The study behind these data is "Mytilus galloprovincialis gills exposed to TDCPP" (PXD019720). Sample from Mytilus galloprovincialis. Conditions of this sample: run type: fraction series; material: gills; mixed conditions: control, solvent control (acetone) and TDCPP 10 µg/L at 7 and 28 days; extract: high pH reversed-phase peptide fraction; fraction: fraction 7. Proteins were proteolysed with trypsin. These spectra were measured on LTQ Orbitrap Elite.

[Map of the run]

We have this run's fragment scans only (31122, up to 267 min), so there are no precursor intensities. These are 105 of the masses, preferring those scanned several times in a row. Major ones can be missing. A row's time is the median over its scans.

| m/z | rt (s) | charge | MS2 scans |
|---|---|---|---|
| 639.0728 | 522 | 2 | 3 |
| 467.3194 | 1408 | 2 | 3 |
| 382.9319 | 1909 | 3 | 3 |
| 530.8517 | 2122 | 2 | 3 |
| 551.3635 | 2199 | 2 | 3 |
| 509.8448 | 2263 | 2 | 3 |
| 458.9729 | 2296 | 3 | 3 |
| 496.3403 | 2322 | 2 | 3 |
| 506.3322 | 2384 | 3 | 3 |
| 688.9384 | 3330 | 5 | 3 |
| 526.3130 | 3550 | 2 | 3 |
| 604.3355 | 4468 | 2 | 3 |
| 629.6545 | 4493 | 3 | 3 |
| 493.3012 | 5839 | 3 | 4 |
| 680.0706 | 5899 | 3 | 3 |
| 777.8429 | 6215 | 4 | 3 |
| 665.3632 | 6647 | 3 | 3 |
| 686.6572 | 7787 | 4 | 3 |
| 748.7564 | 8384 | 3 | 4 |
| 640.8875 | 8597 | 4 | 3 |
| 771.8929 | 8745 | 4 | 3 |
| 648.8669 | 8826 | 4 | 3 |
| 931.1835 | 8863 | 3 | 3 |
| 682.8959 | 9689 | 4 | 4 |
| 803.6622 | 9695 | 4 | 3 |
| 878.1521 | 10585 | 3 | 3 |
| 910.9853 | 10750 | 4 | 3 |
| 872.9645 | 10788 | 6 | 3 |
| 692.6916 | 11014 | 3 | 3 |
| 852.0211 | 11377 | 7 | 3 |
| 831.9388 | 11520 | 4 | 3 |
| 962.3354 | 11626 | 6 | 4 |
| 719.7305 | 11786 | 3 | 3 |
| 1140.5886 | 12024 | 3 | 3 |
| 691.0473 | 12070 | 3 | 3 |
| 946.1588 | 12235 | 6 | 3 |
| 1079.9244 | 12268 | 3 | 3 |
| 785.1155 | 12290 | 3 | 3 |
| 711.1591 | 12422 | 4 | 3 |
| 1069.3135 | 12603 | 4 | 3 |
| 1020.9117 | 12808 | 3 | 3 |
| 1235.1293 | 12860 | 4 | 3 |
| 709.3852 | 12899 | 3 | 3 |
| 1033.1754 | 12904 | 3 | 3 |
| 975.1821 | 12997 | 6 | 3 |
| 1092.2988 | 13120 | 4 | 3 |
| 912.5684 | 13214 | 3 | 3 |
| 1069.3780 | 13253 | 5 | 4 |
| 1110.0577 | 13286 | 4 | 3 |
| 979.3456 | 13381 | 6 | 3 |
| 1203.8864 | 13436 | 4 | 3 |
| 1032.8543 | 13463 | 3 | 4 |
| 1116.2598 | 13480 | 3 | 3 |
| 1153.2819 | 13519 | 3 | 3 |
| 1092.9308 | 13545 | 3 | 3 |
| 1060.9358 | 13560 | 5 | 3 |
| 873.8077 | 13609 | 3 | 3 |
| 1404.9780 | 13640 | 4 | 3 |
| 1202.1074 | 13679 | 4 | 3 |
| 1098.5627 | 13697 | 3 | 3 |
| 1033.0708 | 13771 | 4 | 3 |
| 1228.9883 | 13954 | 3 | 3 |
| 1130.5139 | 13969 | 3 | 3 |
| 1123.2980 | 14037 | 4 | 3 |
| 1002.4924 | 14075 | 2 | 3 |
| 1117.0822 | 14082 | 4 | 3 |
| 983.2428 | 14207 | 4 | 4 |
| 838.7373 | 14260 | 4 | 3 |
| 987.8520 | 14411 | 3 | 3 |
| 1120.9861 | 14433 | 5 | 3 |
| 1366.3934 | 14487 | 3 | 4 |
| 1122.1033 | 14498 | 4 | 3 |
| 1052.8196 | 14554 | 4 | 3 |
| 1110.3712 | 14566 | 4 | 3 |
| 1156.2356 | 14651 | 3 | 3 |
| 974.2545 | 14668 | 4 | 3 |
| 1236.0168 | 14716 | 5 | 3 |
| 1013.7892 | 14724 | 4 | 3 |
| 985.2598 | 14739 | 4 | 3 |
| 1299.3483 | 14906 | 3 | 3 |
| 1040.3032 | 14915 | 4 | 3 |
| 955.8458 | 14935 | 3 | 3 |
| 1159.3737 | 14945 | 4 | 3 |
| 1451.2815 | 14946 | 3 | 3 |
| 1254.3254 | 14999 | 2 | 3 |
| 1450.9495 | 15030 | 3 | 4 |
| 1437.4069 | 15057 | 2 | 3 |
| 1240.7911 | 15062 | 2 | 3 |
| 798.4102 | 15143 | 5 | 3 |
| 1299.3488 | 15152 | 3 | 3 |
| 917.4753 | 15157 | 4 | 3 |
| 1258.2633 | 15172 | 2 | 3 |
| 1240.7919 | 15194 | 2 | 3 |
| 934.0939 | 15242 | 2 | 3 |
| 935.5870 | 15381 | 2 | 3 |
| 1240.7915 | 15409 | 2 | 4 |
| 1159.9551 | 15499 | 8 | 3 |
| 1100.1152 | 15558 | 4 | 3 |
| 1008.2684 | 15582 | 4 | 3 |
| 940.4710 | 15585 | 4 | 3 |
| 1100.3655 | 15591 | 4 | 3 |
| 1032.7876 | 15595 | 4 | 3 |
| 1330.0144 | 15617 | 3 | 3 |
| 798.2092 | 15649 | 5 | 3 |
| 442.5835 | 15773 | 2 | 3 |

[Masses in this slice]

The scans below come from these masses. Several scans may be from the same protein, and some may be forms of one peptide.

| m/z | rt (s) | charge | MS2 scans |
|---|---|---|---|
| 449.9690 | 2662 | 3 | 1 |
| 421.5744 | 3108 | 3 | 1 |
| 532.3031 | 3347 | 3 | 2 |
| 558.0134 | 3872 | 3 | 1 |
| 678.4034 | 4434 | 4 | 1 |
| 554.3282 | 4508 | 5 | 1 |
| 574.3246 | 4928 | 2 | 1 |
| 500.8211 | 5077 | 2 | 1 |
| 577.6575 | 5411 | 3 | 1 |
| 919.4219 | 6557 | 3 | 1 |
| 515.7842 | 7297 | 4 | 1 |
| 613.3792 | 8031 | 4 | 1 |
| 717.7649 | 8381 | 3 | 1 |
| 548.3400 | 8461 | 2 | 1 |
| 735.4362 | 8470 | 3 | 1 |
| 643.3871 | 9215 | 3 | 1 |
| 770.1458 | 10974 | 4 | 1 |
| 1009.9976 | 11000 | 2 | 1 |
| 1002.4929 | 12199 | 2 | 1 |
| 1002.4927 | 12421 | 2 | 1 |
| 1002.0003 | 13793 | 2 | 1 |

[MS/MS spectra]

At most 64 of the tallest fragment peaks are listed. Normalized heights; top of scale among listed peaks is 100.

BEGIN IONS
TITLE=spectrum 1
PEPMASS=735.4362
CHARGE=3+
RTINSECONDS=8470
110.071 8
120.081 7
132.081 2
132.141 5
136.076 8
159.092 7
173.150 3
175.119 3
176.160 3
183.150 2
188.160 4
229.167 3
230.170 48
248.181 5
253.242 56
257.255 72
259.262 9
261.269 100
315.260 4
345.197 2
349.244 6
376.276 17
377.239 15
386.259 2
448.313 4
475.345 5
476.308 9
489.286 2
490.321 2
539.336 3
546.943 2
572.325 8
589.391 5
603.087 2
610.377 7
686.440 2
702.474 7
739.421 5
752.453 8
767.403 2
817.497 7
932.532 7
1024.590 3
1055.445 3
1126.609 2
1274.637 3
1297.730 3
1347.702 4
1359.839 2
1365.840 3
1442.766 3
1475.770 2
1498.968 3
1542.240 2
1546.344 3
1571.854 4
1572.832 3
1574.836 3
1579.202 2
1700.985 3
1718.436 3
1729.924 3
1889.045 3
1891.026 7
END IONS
Top candidate: [TMT6plex]-FVLYYK[TMT6plex]DDQVVK[TMT6plex]
Match probability: 0.99
Lower-ranked matches: none in contention
Protein: Poly [ADP-ribose] polymerase 10/14/15 (MGAL_10B061650, A0A8B6BUG8)
Assignments:
  120.081 immonium F
  136.076 immonium Y
  230.170 intact tag
  349.244 a1+
  376.276 y1+
  377.239 b1+
  448.313 a2+
  475.345 y2+
  476.308 b2+
  589.391 b3+
  702.474 y4+
  752.453 b4+
  817.497 y5+
  932.532 y6+

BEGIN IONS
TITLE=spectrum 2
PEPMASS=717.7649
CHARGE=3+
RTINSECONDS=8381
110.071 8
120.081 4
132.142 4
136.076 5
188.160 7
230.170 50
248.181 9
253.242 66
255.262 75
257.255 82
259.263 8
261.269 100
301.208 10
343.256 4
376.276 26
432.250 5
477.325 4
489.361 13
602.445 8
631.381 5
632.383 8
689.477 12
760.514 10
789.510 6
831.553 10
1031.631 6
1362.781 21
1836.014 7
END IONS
Top candidate: [TMT6plex]-AMK[TMT6plex]PAYAEAASLLK[TMT6plex]
Match probability: 0.99
Lower-ranked matches: none in contention
Protein: Protein disulfide isomerase family A, member 5 (MGAL_10B034982, A0A8B6H751)
Assignments:
  136.076 immonium Y
  230.170 intact tag
  301.208 b1+
  376.276 y1+
  432.250 b2+
  489.361 y2+
  602.445 y3+
  689.477 y4+
  760.514 y5+
  789.510 b3+
  831.553 y6+
  1031.631 y8+
  1362.781 y11+

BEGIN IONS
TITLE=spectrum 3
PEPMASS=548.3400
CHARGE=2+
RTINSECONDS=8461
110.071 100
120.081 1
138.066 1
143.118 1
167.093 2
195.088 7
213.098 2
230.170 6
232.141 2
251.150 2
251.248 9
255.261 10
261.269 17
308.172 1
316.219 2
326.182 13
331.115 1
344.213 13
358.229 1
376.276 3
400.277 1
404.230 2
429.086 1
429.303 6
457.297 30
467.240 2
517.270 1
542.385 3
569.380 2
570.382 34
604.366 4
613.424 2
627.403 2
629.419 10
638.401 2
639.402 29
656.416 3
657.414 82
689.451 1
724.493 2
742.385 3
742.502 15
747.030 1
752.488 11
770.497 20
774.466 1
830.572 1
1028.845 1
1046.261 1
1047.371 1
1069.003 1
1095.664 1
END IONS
Top candidate: [TMT6plex]-NLLSLHGL
Match probability: 0.95
Lower-ranked matches: none in contention
Protein: Reverse transcriptase domain-containing protein (MGAL_10B078523, A0A8B6F7C5)
Assignments:
  110.071 immonium H
  167.093 int HG-CO
  195.088 int HG
  230.170 intact tag
  251.150 int LH
  308.172 y3-H2O+
  316.219 a1+
  326.182 y3+
  344.213 b1+
  429.303 a2+
  457.297 b2+
  542.385 a3+
  570.382 b3+
  629.419 a4+
  639.402 b4-H2O+
  657.414 b4+
  742.502 a5+
  752.488 b5-H2O+
  770.497 b5+

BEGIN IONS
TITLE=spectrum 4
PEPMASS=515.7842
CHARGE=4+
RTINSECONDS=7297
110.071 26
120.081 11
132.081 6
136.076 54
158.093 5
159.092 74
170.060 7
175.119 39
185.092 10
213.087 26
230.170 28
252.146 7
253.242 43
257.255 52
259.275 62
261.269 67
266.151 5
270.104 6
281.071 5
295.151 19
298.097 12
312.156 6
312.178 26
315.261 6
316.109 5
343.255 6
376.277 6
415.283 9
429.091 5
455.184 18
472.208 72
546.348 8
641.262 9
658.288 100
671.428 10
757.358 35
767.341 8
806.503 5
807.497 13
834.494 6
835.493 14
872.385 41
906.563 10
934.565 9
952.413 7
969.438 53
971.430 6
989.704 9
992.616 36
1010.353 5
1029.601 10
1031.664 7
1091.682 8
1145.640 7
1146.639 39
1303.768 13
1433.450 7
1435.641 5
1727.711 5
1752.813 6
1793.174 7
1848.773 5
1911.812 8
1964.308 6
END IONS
Top candidate: [TMT6plex]-IK[TMT6plex]EYVPDVWC[Carbamidomethyl]HR
Match probability: 0.99
Lower-ranked matches: none in contention
Protein: Prolyl 4-hydroxylase alpha subunit domain-containing protein (MGAL_10B050175, A0A8B6BPT0)
Assignments:
  110.071 immonium H
  136.076 immonium Y
  158.093 y1-NH3+
  159.092 immonium W
  175.119 y1+
  185.092 int PD-CO
  213.087 int PD
  230.170 intact tag
  270.104 int C[Carbamidomethyl]H-CO
  295.151 y2-NH3+
  298.097 int C[Carbamidomethyl]H
  312.156 int VPD
  312.178 y2+
  315.261 a1+
  343.255 b1+
  415.283 b3++
  455.184 y3-NH3+
  472.208 y3+
  546.348 b5++
  641.262 y4-NH3+
  658.288 y4+
  757.358 y5+
  872.385 y6+
  952.413 y7-NH3+
  969.438 y7+
  992.616 b4+
  1091.682 b5+
  1303.768 b7+

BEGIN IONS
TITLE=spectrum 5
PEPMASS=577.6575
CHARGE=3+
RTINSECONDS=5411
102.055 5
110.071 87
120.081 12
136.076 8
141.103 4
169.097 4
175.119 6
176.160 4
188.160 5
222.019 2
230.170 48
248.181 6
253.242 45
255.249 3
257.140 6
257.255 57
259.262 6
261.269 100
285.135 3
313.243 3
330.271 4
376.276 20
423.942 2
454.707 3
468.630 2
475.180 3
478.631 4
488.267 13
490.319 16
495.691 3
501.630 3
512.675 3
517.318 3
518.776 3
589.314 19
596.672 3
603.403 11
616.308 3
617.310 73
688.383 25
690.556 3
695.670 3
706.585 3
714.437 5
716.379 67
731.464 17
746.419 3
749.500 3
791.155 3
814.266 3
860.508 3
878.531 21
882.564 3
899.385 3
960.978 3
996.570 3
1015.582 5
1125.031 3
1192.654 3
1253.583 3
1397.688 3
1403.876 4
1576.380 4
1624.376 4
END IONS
Top candidate: [TMT6plex]-GSNEVHFQLNK[TMT6plex]
Match probability: 0.99
Lower-ranked matches: none in contention
Protein: C1q domain-containing protein (MGAL_10B022696, A0A8B6BM86)
Assignments:
  102.055 immonium E
  110.071 immonium H
  120.081 immonium F
  230.170 intact tag
  257.140 int HF-CO
  285.135 int HF
  376.276 y1+
  488.267 b3+
  490.319 y2+
  589.314 a4+
  603.403 y3+
  617.310 b4+
  688.383 a5+
  714.437 y4-NH3+
  716.379 b5+
  731.464 y4+
  878.531 y5+
  1015.582 y6+

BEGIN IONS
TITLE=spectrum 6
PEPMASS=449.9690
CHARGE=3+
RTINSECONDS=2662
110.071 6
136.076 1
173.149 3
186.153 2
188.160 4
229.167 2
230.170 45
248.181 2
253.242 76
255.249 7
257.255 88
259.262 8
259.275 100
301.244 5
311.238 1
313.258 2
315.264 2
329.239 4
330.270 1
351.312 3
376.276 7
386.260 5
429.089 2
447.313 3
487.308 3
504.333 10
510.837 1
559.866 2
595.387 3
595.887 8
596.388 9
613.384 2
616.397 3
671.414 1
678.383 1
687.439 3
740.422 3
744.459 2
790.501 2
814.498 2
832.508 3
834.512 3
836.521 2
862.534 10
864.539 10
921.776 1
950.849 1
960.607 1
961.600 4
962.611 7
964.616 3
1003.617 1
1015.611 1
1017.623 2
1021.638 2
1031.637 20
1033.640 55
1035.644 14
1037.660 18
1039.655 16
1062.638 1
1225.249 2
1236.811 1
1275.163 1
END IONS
Top candidate: [TMT6plex]-VGTK[TMT6plex]GAK[TMT6plex]
Match probability: 0.90
Lower-ranked matches: none in contention
Protein: Histone H2B (H2B, Q6WV89)
Assignments:
  230.170 intact tag
  301.244 a1+
  329.239 b1+
  376.276 y1+
  386.260 b2+
  447.313 y2+
  487.308 b3+
  504.333 y3+

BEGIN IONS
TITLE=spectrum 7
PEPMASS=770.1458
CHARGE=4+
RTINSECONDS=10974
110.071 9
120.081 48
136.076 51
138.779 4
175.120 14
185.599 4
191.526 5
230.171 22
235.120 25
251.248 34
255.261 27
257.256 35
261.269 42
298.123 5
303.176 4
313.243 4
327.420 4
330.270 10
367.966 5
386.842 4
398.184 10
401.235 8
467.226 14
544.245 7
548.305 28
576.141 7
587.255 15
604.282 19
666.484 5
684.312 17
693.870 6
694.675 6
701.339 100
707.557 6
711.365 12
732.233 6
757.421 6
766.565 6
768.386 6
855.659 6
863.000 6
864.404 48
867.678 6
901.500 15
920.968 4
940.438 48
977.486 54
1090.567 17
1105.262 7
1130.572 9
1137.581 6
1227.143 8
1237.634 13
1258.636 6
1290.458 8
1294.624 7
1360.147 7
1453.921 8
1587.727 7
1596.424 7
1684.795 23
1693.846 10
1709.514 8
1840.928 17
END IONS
Top candidate: [TMT6plex]-GNFYGGDK[TMT6plex]PSMLDFLLYPHYER
Match probability: 0.99
Lower-ranked matches: none in contention
Protein: Glutathione S-transferase omega (MGAL_10B008950, A0A8B6CNZ9)
Assignments:
  110.071 immonium H
  120.081 immonium F
  136.076 immonium Y
  175.120 y1+
  230.171 intact tag
  235.120 int PH
  398.184 int YPH
  401.235 b2+
  467.226 y3+
  544.245 int PSMLD
  548.305 b3+
  587.255 y4-NH3+
  604.282 y4+
  684.312 y5-NH3+
  701.339 y5+
  711.365 b4+
  768.386 b5+
  864.404 y6+
  920.968 b13++
  940.438 b7+
  977.486 y7+
  1090.567 y8+
  1237.634 y9+
  1840.928 b13+

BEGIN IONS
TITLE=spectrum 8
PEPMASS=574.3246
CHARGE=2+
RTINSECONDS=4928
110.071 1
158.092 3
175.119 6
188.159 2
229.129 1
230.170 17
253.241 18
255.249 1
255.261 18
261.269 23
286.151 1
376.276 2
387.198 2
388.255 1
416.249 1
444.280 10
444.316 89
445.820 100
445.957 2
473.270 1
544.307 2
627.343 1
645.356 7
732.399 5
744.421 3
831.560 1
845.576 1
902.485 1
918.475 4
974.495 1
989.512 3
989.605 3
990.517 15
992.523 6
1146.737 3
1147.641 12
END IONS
Top candidate: [TMT6plex]-WGATVTGAR
Match probability: 0.90
Lower-ranked matches: none in contention
Protein: Formimidoyltransferase-cyclodeaminase (MGAL_10B006279, A0A8B6BG81)
Assignments:
  158.092 y1-NH3+
  175.119 y1+
  229.129 y2-NH3+
  230.170 intact tag
  286.151 y3-NH3+
  387.198 y4-NH3+
  388.255 a1+
  416.249 b1+
  473.270 b2+
  544.307 b3+
  627.343 b4-H2O+
  645.356 b4+
  732.399 y8+
  744.421 b5+
  902.485 b7+
  1147.641 parent+

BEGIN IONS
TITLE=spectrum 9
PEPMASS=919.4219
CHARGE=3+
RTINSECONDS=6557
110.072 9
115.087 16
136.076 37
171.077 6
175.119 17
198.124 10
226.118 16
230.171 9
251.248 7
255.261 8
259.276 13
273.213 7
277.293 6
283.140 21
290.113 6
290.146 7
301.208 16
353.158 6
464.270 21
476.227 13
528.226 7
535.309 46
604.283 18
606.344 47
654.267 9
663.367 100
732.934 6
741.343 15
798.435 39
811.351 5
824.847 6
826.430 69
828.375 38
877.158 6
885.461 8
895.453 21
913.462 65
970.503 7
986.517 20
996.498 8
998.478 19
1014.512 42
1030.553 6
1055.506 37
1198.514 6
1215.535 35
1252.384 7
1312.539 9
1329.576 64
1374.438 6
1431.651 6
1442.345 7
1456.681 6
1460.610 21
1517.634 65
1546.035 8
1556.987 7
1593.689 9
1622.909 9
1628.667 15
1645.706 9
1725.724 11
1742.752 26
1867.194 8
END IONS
Top candidate: [TMT6plex]-AYAAGYSTPQGMNC[Carbamidomethyl]GGISHQWDR
Match probability: 0.99
Lower-ranked matches: none in contention
Protein: Chitin-binding type-4 domain-containing protein (MGAL_10B079766, A0A8B6HPZ3)
Assignments:
  110.072 immonium H
  136.076 immonium Y
  175.119 y1+
  198.124 int PQ-CO
  226.118 int PQ
  230.171 intact tag
  273.213 a1+
  283.140 int PQG
  290.146 y2+
  301.208 b1+
  353.158 int SHQ
  464.270 b2+
  476.227 y3+
  528.226 int PQGMN
  535.309 b3+
  604.283 y4+
  606.344 b4+
  663.367 b5+
  741.343 y5+
  798.435 a6+
  811.351 y6-NH3+
  826.430 b6+
  828.375 y6+
  885.461 a7+
  895.453 b7-H2O+
  913.462 b7+
  986.517 a8+
  996.498 b8-H2O+
  998.478 y8+
  1014.512 b8+
  1055.506 y9+
  1198.514 y10-NH3+
  1215.535 y10+
  1312.539 y11-NH3+
  1329.576 y11+
  1460.610 y12+
  1517.634 y13+
  1628.667 y14-NH3+
  1645.706 y14+
  1725.724 y15-NH3+
  1742.752 y15+

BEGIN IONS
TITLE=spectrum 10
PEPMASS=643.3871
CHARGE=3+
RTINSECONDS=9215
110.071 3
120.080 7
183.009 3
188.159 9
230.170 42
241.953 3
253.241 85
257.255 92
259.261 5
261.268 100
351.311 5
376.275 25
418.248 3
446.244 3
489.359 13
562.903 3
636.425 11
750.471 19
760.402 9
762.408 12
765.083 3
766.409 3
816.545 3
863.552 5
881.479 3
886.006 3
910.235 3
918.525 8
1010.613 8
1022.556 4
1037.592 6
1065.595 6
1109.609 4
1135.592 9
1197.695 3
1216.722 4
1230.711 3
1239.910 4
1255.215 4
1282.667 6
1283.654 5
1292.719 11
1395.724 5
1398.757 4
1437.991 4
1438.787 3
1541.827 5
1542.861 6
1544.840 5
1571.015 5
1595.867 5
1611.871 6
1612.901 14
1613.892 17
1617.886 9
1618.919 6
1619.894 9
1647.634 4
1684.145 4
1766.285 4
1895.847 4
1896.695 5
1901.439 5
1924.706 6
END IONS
Top candidate: [TMT6plex]-SEK[TMT6plex]DFLNFIK[TMT6plex]
Match probability: 0.99
Lower-ranked matches: none in contention
Protein: Protein disulfide isomerase family A, member 5 (MGAL_10B034982, A0A8B6H751)
Assignments:
  120.080 immonium F
  230.170 intact tag
  376.275 y1+
  418.248 a2+
  446.244 b2+
  489.359 y2+
  636.425 y3+
  750.471 y4+
  863.552 y5+
  918.525 b4+
  1010.613 y6+
  1065.595 b5+
  1292.719 b7+

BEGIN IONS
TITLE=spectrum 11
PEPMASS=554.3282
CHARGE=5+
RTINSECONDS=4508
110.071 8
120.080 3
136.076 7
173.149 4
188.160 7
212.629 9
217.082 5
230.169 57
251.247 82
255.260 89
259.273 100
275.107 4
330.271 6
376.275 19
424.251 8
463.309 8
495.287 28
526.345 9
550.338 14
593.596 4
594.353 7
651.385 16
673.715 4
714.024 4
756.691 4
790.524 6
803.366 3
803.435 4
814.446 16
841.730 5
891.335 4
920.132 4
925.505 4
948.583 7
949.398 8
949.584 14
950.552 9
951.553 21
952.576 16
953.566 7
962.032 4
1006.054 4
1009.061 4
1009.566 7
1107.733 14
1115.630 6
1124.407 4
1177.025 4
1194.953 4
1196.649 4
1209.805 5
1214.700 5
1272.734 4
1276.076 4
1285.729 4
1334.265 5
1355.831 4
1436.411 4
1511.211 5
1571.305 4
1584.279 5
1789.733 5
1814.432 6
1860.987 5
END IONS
Top candidate: [TMT6plex]-H[Carbamidomethyl]AVSEGTK[TMT6plex]AVTK[TMT6plex]YTSSK[TMT6plex]
Match probability: 0.90
Lower-ranked matches: none in contention
Protein: Histone H2B (H2B, Q6WV89)
Assignments:
  110.071 immonium H
  136.076 immonium Y
  212.629 b1++
  230.169 intact tag
  376.275 y1+
  424.251 b1+
  463.309 y2+
  495.287 b2+
  550.338 y3+
  594.353 b3+
  651.385 y4+
  814.446 y5+
  1272.734 y7+

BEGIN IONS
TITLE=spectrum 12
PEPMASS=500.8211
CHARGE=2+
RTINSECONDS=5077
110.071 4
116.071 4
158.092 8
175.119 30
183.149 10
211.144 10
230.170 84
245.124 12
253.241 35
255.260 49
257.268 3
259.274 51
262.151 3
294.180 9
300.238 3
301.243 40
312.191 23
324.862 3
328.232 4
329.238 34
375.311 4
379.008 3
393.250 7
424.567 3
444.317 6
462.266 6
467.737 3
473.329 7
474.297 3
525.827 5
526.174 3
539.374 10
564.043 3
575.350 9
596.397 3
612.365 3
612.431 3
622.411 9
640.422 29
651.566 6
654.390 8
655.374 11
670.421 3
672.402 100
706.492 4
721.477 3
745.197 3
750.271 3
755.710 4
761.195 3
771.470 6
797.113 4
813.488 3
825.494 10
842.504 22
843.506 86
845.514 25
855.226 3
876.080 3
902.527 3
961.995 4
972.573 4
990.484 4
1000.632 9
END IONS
Top candidate: [TMT6plex]-VPLTVSR
Match probability: 0.99
Lower-ranked matches: none in contention
Protein: Formimidoyltransferase-cyclodeaminase (MGAL_10B006279, A0A8B6BG81)
Assignments:
  158.092 y1-NH3+
  175.119 y1+
  230.170 intact tag
  245.124 y2-NH3+
  262.151 y2+
  294.180 int PLT-H2O
  301.243 a1+
  312.191 int PLT
  329.238 b1+
  462.266 y4+
  539.374 b3+
  575.350 y5+
  612.431 a4+
  622.411 b4-H2O+
  640.422 b4+
  654.390 y6-H2O+
  655.374 y6-NH3+
  672.402 y6+
  721.477 b5-H2O+
  1000.632 parent+

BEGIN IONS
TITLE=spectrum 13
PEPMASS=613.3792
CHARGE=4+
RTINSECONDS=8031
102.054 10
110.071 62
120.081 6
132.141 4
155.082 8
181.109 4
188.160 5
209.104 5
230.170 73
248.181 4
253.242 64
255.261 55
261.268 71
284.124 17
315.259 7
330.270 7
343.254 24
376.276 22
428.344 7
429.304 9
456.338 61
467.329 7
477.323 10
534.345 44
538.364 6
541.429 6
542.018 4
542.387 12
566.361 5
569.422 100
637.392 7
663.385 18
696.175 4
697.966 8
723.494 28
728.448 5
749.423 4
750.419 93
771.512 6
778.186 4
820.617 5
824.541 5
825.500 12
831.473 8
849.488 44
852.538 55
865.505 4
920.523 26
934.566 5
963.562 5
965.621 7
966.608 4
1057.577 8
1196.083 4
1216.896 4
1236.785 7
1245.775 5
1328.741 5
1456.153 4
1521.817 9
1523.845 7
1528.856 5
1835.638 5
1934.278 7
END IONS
Top candidate: [TMT6plex]-LLLPGELAK[TMT6plex]HAVSEGTK[TMT6plex]
Match probability: 0.99
Lower-ranked matches: none in contention
Protein: Histone H2B (H2B, Q6WV89)
Assignments:
  102.054 immonium E
  110.071 immonium H
  155.082 int PG
  181.109 int HA-CO
  209.104 int HA
  230.170 intact tag
  284.124 int PGE
  315.259 a1+
  343.254 b1+
  376.276 y1+
  428.344 a2+
  429.304 int AK[TMT6plex]
  456.338 b2+
  477.323 y2+
  534.345 y3+
  541.429 a3+
  542.387 int LAK[TMT6plex]
  566.361 int AK[TMT6plex]H
  569.422 b3+
  663.385 y4+
  723.494 b5+
  750.419 y5+
  824.541 a6+
  825.500 int PGELAK[TMT6plex]
  831.473 y6-H2O+
  849.488 y6+
  852.538 b6+
  920.523 y7+
  965.621 b7+
  1057.577 y8+

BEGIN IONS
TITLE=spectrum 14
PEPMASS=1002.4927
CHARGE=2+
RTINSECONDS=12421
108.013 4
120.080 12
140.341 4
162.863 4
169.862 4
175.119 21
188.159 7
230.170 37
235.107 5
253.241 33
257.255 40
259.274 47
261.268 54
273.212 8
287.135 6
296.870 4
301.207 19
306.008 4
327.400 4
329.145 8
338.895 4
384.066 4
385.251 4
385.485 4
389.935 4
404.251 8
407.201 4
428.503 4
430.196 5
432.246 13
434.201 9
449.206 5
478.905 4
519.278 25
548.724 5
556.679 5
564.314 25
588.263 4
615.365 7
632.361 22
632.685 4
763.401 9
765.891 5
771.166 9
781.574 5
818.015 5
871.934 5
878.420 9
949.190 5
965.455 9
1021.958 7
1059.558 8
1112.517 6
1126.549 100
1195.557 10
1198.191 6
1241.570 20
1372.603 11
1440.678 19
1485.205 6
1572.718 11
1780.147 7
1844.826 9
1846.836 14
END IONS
Top candidate: [TMT6plex]-AMSIMN[Deamidated]SFVNDIFER
Match probability: 0.99
Lower-ranked matches: none in contention
Protein: Histone H2B (H2B, Q6WV89)
Assignments:
  120.080 immonium F
  175.119 y1+
  230.170 intact tag
  235.107 int SF
  273.212 a1+
  287.135 y2-NH3+
  301.207 b1+
  329.145 int VND
  404.251 a2+
  432.246 b2+
  434.201 y3-NH3+
  519.278 b3+
  564.314 y4+
  632.361 b4+
  763.401 b5+
  878.420 b6+
  965.455 b7+
  1112.517 b8+
  1126.549 y9+
  1241.570 y10+
  1372.603 y11+
  1440.678 b11+
  1572.718 y13+

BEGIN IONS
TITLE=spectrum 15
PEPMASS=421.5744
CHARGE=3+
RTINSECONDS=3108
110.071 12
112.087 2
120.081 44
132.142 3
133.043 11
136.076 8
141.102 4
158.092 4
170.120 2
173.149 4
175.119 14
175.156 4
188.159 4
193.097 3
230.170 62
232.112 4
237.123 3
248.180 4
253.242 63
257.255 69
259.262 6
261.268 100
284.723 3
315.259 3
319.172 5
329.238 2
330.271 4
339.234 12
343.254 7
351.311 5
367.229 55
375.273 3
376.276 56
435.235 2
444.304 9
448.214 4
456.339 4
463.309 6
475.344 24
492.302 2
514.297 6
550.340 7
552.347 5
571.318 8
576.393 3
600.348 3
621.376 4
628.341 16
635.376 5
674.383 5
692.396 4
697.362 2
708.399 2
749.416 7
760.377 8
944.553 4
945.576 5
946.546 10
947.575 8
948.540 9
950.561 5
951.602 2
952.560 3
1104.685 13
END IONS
Top candidate: [TMT6plex]-HFGGC[Carbamidomethyl]VK[TMT6plex]
Match probability: 0.99
Lower-ranked matches: none in contention
Protein: DH domain-containing protein (MGAL_10B005395, A0A8B6DTK3)
Assignments:
  110.071 immonium H
  120.081 immonium F
  133.043 immonium C(cam)
  230.170 intact tag
  339.234 a1+
  367.229 b1+
  376.276 y1+
  475.344 y2+
  514.297 b2+
  571.318 b3+
  600.348 a4+
  628.341 b4+
  635.376 y3+
  674.383 y4-H2O+
  692.396 y4+
  749.416 y5+

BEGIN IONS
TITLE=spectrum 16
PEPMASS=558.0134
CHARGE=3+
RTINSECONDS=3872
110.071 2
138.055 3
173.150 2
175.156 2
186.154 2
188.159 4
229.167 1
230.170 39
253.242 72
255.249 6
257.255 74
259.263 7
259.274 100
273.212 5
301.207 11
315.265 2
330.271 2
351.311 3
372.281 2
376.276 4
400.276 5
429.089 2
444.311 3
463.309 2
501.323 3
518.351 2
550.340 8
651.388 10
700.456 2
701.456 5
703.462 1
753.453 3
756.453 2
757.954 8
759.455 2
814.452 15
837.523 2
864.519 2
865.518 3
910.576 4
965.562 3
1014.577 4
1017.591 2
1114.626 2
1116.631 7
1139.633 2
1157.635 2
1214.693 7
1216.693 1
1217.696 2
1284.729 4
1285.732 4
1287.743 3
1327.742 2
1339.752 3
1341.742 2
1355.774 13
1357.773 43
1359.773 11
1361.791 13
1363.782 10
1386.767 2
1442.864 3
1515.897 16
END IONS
Compared with scan 11, this peptide measures about 1095.59 Da lighter. The peaks in common include that scan's y1+, y2+, y3+, y4+ and y5+.
Top candidate: [TMT6plex]-AVTK[TMT6plex]YTSSK[TMT6plex]
Match probability: 0.90
Lower-ranked matches: none in contention
Protein: Histone H2B (H2B, Q6WV89)
Assignments:
  230.170 intact tag
  273.212 a1+
  301.207 b1+
  372.281 a2+
  376.276 y1+
  400.276 b2+
  463.309 y2+
  501.323 b3+
  550.340 y3+
  651.388 y4+
  814.452 y5+

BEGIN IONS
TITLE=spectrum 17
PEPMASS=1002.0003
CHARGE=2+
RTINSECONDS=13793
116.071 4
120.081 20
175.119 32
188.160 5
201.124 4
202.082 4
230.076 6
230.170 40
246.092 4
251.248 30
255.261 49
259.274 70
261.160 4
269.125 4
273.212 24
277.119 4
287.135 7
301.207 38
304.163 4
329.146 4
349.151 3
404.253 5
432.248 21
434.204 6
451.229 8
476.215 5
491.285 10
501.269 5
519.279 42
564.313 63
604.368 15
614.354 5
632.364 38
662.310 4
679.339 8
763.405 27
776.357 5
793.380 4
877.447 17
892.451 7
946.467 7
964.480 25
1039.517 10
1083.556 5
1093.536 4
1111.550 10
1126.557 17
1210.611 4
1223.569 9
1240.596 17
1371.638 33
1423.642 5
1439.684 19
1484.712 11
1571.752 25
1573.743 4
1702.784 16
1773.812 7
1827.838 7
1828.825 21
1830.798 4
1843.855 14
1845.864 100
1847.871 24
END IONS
Against scan 14, the neutral mass is about 0.98 Da lighter. Shared peaks include scan 14's b1+, b2+, b3+, b4+, b5+, y1+, y4+ and y9+. Shifted by that mass: scan 14's b6+ to 877.447, b7+ to 964.480, b8+ to 1111.550, b11+ to 1439.684, y10+ to 1240.596.
Top candidate: [TMT6plex]-AMSIMNSFVNDIFER
Match probability: 0.99
Lower-ranked matches: none in contention
Protein: Histone H2B (H2B, Q6WV89)
Assignments:
  120.081 immonium F
  175.119 y1+
  201.124 int SI
  202.082 int NS
  230.076 int ND
  230.170 intact tag
  246.092 int MN
  261.160 int IF
  273.212 a1+
  277.119 int FE
  287.135 y2-NH3+
  301.207 b1+
  304.163 y2+
  329.146 int VND
  349.151 int NSF
  404.253 a2+
  432.248 b2+
  434.204 y3-NH3+
  451.229 y3+
  476.215 int FVND
  491.285 a3+
  501.269 b3-H2O+
  519.279 b3+
  564.313 y4+
  604.368 a4+
  614.354 b4-H2O+
  632.364 b4+
  662.310 y5-NH3+
  679.339 y5+
  763.405 b5+
  776.357 y6-NH3+
  793.380 y6+
  877.447 b6+
  892.451 y7+
  946.467 b7-H2O+
  964.480 b7+
  1039.517 y8+
  1083.556 a8+
  1093.536 b8-H2O+
  1111.550 b8+
  1126.557 y9+
  1210.611 b9+
  1223.569 y10-NH3+
  1240.596 y10+
  1371.638 y11+
  1439.684 b11+
  1484.712 y12+
  1571.752 y13+
  1702.784 y14+

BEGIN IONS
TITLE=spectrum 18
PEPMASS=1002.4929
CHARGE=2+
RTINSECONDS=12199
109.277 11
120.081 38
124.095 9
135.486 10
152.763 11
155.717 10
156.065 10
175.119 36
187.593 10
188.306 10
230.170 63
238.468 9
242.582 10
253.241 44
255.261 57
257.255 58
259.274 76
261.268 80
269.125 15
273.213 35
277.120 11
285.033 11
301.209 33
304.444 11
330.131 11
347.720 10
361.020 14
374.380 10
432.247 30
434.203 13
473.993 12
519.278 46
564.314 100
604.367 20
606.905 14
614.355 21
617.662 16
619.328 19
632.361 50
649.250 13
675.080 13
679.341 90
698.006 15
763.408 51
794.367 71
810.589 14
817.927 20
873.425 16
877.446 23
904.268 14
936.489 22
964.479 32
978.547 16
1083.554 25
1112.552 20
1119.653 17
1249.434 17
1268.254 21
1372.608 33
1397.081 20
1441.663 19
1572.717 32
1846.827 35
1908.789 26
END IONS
Same precursor as scan 14, but 4 min earlier. A modification may sit on another residue here, which would move the fragments between the two sites. The peaks in common include scan 14's b2+, b3+, b4+, b5+, y1+, y4+, y11+ and y13+.
Top candidate: [TMT6plex]-AMSIMNSFVN[Deamidated]DIFER
Match probability: 0.99
Lower-ranked matches: none in contention
Protein: Histone H2B (H2B, Q6WV89)
Assignments:
  120.081 immonium F
  175.119 y1+
  230.170 intact tag
  273.213 a1+
  277.120 int FE
  301.209 b1+
  330.131 int VN[Deamidated]D
  432.247 b2+
  434.203 y3-NH3+
  519.278 b3+
  564.314 y4+
  604.367 a4+
  614.355 b4-H2O+
  632.361 b4+
  679.341 y5+
  763.408 b5+
  794.367 y6+
  877.446 b6+
  936.489 a7+
  964.479 b7+
  1372.608 y11+
  1572.717 y13+

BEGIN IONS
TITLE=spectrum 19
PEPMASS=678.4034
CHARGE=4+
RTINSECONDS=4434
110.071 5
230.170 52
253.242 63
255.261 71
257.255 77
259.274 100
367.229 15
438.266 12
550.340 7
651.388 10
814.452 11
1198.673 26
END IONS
Compared with scan 11, this peptide measures about 57.02 Da lighter. The peaks in common include that scan's y3+, y4+ and y5+. Shifted by that mass: scan 11's b1+ to 367.229, b2+ to 438.266.
Top candidate: [TMT6plex]-HAVSEGTK[TMT6plex]AVTK[TMT6plex]YTSSK[TMT6plex]
Match probability: 0.90
Lower-ranked matches: none in contention
Protein: Histone H2B (H2B, Q6WV89)
Assignments:
  110.071 immonium H
  230.170 intact tag
  367.229 b1+
  438.266 b2+
  550.340 y3+
  651.388 y4+
  814.452 y5+

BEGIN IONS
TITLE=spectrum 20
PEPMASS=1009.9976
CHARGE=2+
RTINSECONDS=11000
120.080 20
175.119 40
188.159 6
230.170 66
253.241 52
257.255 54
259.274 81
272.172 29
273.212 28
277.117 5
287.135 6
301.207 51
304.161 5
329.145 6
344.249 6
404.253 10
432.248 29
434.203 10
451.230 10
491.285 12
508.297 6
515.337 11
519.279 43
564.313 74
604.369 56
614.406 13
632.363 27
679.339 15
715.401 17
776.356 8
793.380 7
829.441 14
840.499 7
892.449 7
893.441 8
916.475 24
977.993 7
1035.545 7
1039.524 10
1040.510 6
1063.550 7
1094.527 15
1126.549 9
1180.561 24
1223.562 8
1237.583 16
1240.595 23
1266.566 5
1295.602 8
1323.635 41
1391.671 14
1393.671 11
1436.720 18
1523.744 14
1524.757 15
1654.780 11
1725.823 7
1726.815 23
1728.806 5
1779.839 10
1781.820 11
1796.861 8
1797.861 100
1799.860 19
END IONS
Compared with scan 17, the neutral mass is about 15.99 Da heavier. Recurring here: that scan's y3+, y4+, y5+, y6+, y7+, y8+, y9+ and y10+. Shifted by that mass: that scan's b6+ to 893.441.
Top candidate: [TMT6plex]-AMSIM[Oxidation]NSFVNDIFER
Match probability: 0.99
Lower-ranked matches: none in contention
Protein: Histone H2B (H2B, Q6WV89)
Assignments:
  120.080 immonium F
  175.119 y1+
  230.170 intact tag
  273.212 a1+
  287.135 y2-NH3+
  301.207 b1+
  304.161 y2+
  329.145 int VND
  404.253 a2+
  432.248 b2+
  434.203 y3-NH3+
  451.230 y3+
  491.285 a3+
  519.279 b3+
  564.313 y4+
  604.369 a4+
  632.363 b4+
  679.339 y5+
  715.401 b5-CH4SO+
  776.356 y6-NH3+
  793.380 y6+
  829.441 b6-CH4SO+
  892.449 y7+
  893.441 b6+
  916.475 b7-CH4SO+
  977.993 parent-CH4SO++
  1039.524 y8+
  1063.550 b8-CH4SO+
  1126.549 y9+
  1223.562 y10-NH3+
  1240.595 y10+
  1323.635 b10-NH3+
  1436.720 y12-CH4SO+
  1523.744 y13-CH4SO+
  1524.757 y13-CH4SO+ 13C
  1654.780 y14-CH4SO+

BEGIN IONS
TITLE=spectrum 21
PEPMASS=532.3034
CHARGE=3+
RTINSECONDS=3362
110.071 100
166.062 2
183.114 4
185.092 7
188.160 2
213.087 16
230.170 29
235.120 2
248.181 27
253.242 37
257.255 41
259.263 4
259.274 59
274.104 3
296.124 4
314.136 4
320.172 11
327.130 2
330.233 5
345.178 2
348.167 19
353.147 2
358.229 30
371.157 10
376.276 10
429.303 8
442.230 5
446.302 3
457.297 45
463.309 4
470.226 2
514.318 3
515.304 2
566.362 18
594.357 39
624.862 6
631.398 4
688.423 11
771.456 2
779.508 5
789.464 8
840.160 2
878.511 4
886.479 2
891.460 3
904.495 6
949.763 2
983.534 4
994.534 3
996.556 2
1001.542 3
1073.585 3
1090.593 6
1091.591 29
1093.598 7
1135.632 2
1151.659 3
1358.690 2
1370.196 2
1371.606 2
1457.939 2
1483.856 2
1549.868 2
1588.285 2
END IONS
Top candidate: [TMT6plex]-QVHPDTGVS[Dehydrated]SK[TMT6plex]
Match probability: 0.85
Lower-ranked matches: none in contention
Protein: Histone H2B (H2B, Q6WV89)
Assignments:
  110.071 immonium H
  185.092 int PD-CO
  213.087 int PD
  230.170 intact tag
  235.120 int HP
  274.104 int DTG
  296.124 int PDT-H2O
  314.136 int PDT
  330.233 a1+
  358.229 b1+
  371.157 int PDTG
  376.276 y1+
  429.303 a2+
  457.297 b2+
  463.309 y2+
  470.226 int PDTGV
  514.318 y3-H2O+
  515.304 y3-NH3+
  566.362 a3+
  594.357 b3+
  631.398 y4+
  688.423 y5+
  771.456 y6-H2O+
  789.464 y6+
  886.479 y7-H2O+
  904.495 y7+
  983.534 y8-H2O+
  1001.542 y8+

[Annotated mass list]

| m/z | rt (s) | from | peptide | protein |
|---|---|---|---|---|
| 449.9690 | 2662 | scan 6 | [TMT6plex]-VGTK[TMT6plex]GAK[TMT6plex] | H2B |
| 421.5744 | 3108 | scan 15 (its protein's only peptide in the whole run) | [TMT6plex]-HFGGC[Carbamidomethyl]VK[TMT6plex] | DH domain-containing protein (A0A8B6DTK3) (rests on one peptide) |
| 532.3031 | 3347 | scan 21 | [TMT6plex]-QVHPDTGVS[Dehydrated]SK[TMT6plex] | H2B |
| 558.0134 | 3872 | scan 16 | [TMT6plex]-AVTK[TMT6plex]YTSSK[TMT6plex] | H2B |
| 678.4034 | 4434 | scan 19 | [TMT6plex]-HAVSEGTK[TMT6plex]AVTK[TMT6plex]YTSSK[TMT6plex] | H2B |
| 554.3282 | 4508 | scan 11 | [TMT6plex]-H[Carbamidomethyl]AVSEGTK[TMT6plex]AVTK[TMT6plex]YTSSK[TMT6plex] | H2B |
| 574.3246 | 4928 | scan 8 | [TMT6plex]-WGATVTGAR | Formimidoyltransferase-cyclodeaminase (A0A8B6BG81) |
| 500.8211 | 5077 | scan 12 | [TMT6plex]-VPLTVSR | Formimidoyltransferase-cyclodeaminase (A0A8B6BG81) |
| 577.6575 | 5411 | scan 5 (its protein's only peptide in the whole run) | [TMT6plex]-GSNEVHFQLNK[TMT6plex] | C1q domain-containing protein (A0A8B6BM86) (rests on one peptide) |
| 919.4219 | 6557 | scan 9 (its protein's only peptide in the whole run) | [TMT6plex]-AYAAGYSTPQGMNC[Carbamidomethyl]GGISHQWDR | Chitin-binding type-4 domain-containing protein (A0A8B6HPZ3) (rests on one peptide) |
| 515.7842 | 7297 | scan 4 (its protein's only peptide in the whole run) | [TMT6plex]-IK[TMT6plex]EYVPDVWC[Carbamidomethyl]HR | Prolyl 4-hydroxylase alpha subunit domain-containing protein (A0A8B6BPT0) (rests on one peptide) |
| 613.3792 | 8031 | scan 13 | [TMT6plex]-LLLPGELAK[TMT6plex]HAVSEGTK[TMT6plex] | H2B |
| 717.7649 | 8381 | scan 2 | [TMT6plex]-AMK[TMT6plex]PAYAEAASLLK[TMT6plex] | Protein disulfide isomerase family A, member 5 (A0A8B6H751) |
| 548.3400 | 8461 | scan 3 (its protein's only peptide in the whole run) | [TMT6plex]-NLLSLHGL | Reverse transcriptase domain-containing protein (A0A8B6F7C5) (rests on one peptide) |
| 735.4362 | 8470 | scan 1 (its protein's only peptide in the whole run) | [TMT6plex]-FVLYYK[TMT6plex]DDQVVK[TMT6plex] | Poly [ADP-ribose] polymerase 10/14/15 (A0A8B6BUG8) (rests on one peptide) |
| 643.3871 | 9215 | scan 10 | [TMT6plex]-SEK[TMT6plex]DFLNFIK[TMT6plex] | Protein disulfide isomerase family A, member 5 (A0A8B6H751) |
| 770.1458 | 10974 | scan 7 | [TMT6plex]-GNFYGGDK[TMT6plex]PSMLDFLLYPHYER | Glutathione S-transferase omega (A0A8B6CNZ9) |
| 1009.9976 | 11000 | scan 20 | [TMT6plex]-AMSIM[Oxidation]NSFVNDIFER | H2B |
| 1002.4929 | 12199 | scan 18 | [TMT6plex]-AMSIMNSFVN[Deamidated]DIFER | H2B |
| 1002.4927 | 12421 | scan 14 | [TMT6plex]-AMSIMN[Deamidated]SFVNDIFER | H2B |
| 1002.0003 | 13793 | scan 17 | [TMT6plex]-AMSIMNSFVNDIFER | H2B |

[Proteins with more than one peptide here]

- Scans 2 and 10: 2 peptides of Protein disulfide isomerase family A, member 5 (MGAL_10B034982, A0A8B6H751). These scans cover residues 220-233 and 403-412 of its 422 residues.
- Scans 6, 11, 13, 14, 16, 17, 18, 19, 20 and 21: 6 peptides of Histone H2B (H2B, Q6WV89). These scans cover residues 5-11, 46-71 and 99-124 of its 124 residues.
- Scans 8 and 12: 2 peptides of Formimidoyltransferase-cyclodeaminase (MGAL_10B006279, A0A8B6BG81). These scans cover residues 171-179 and 489-495 of its 580 residues.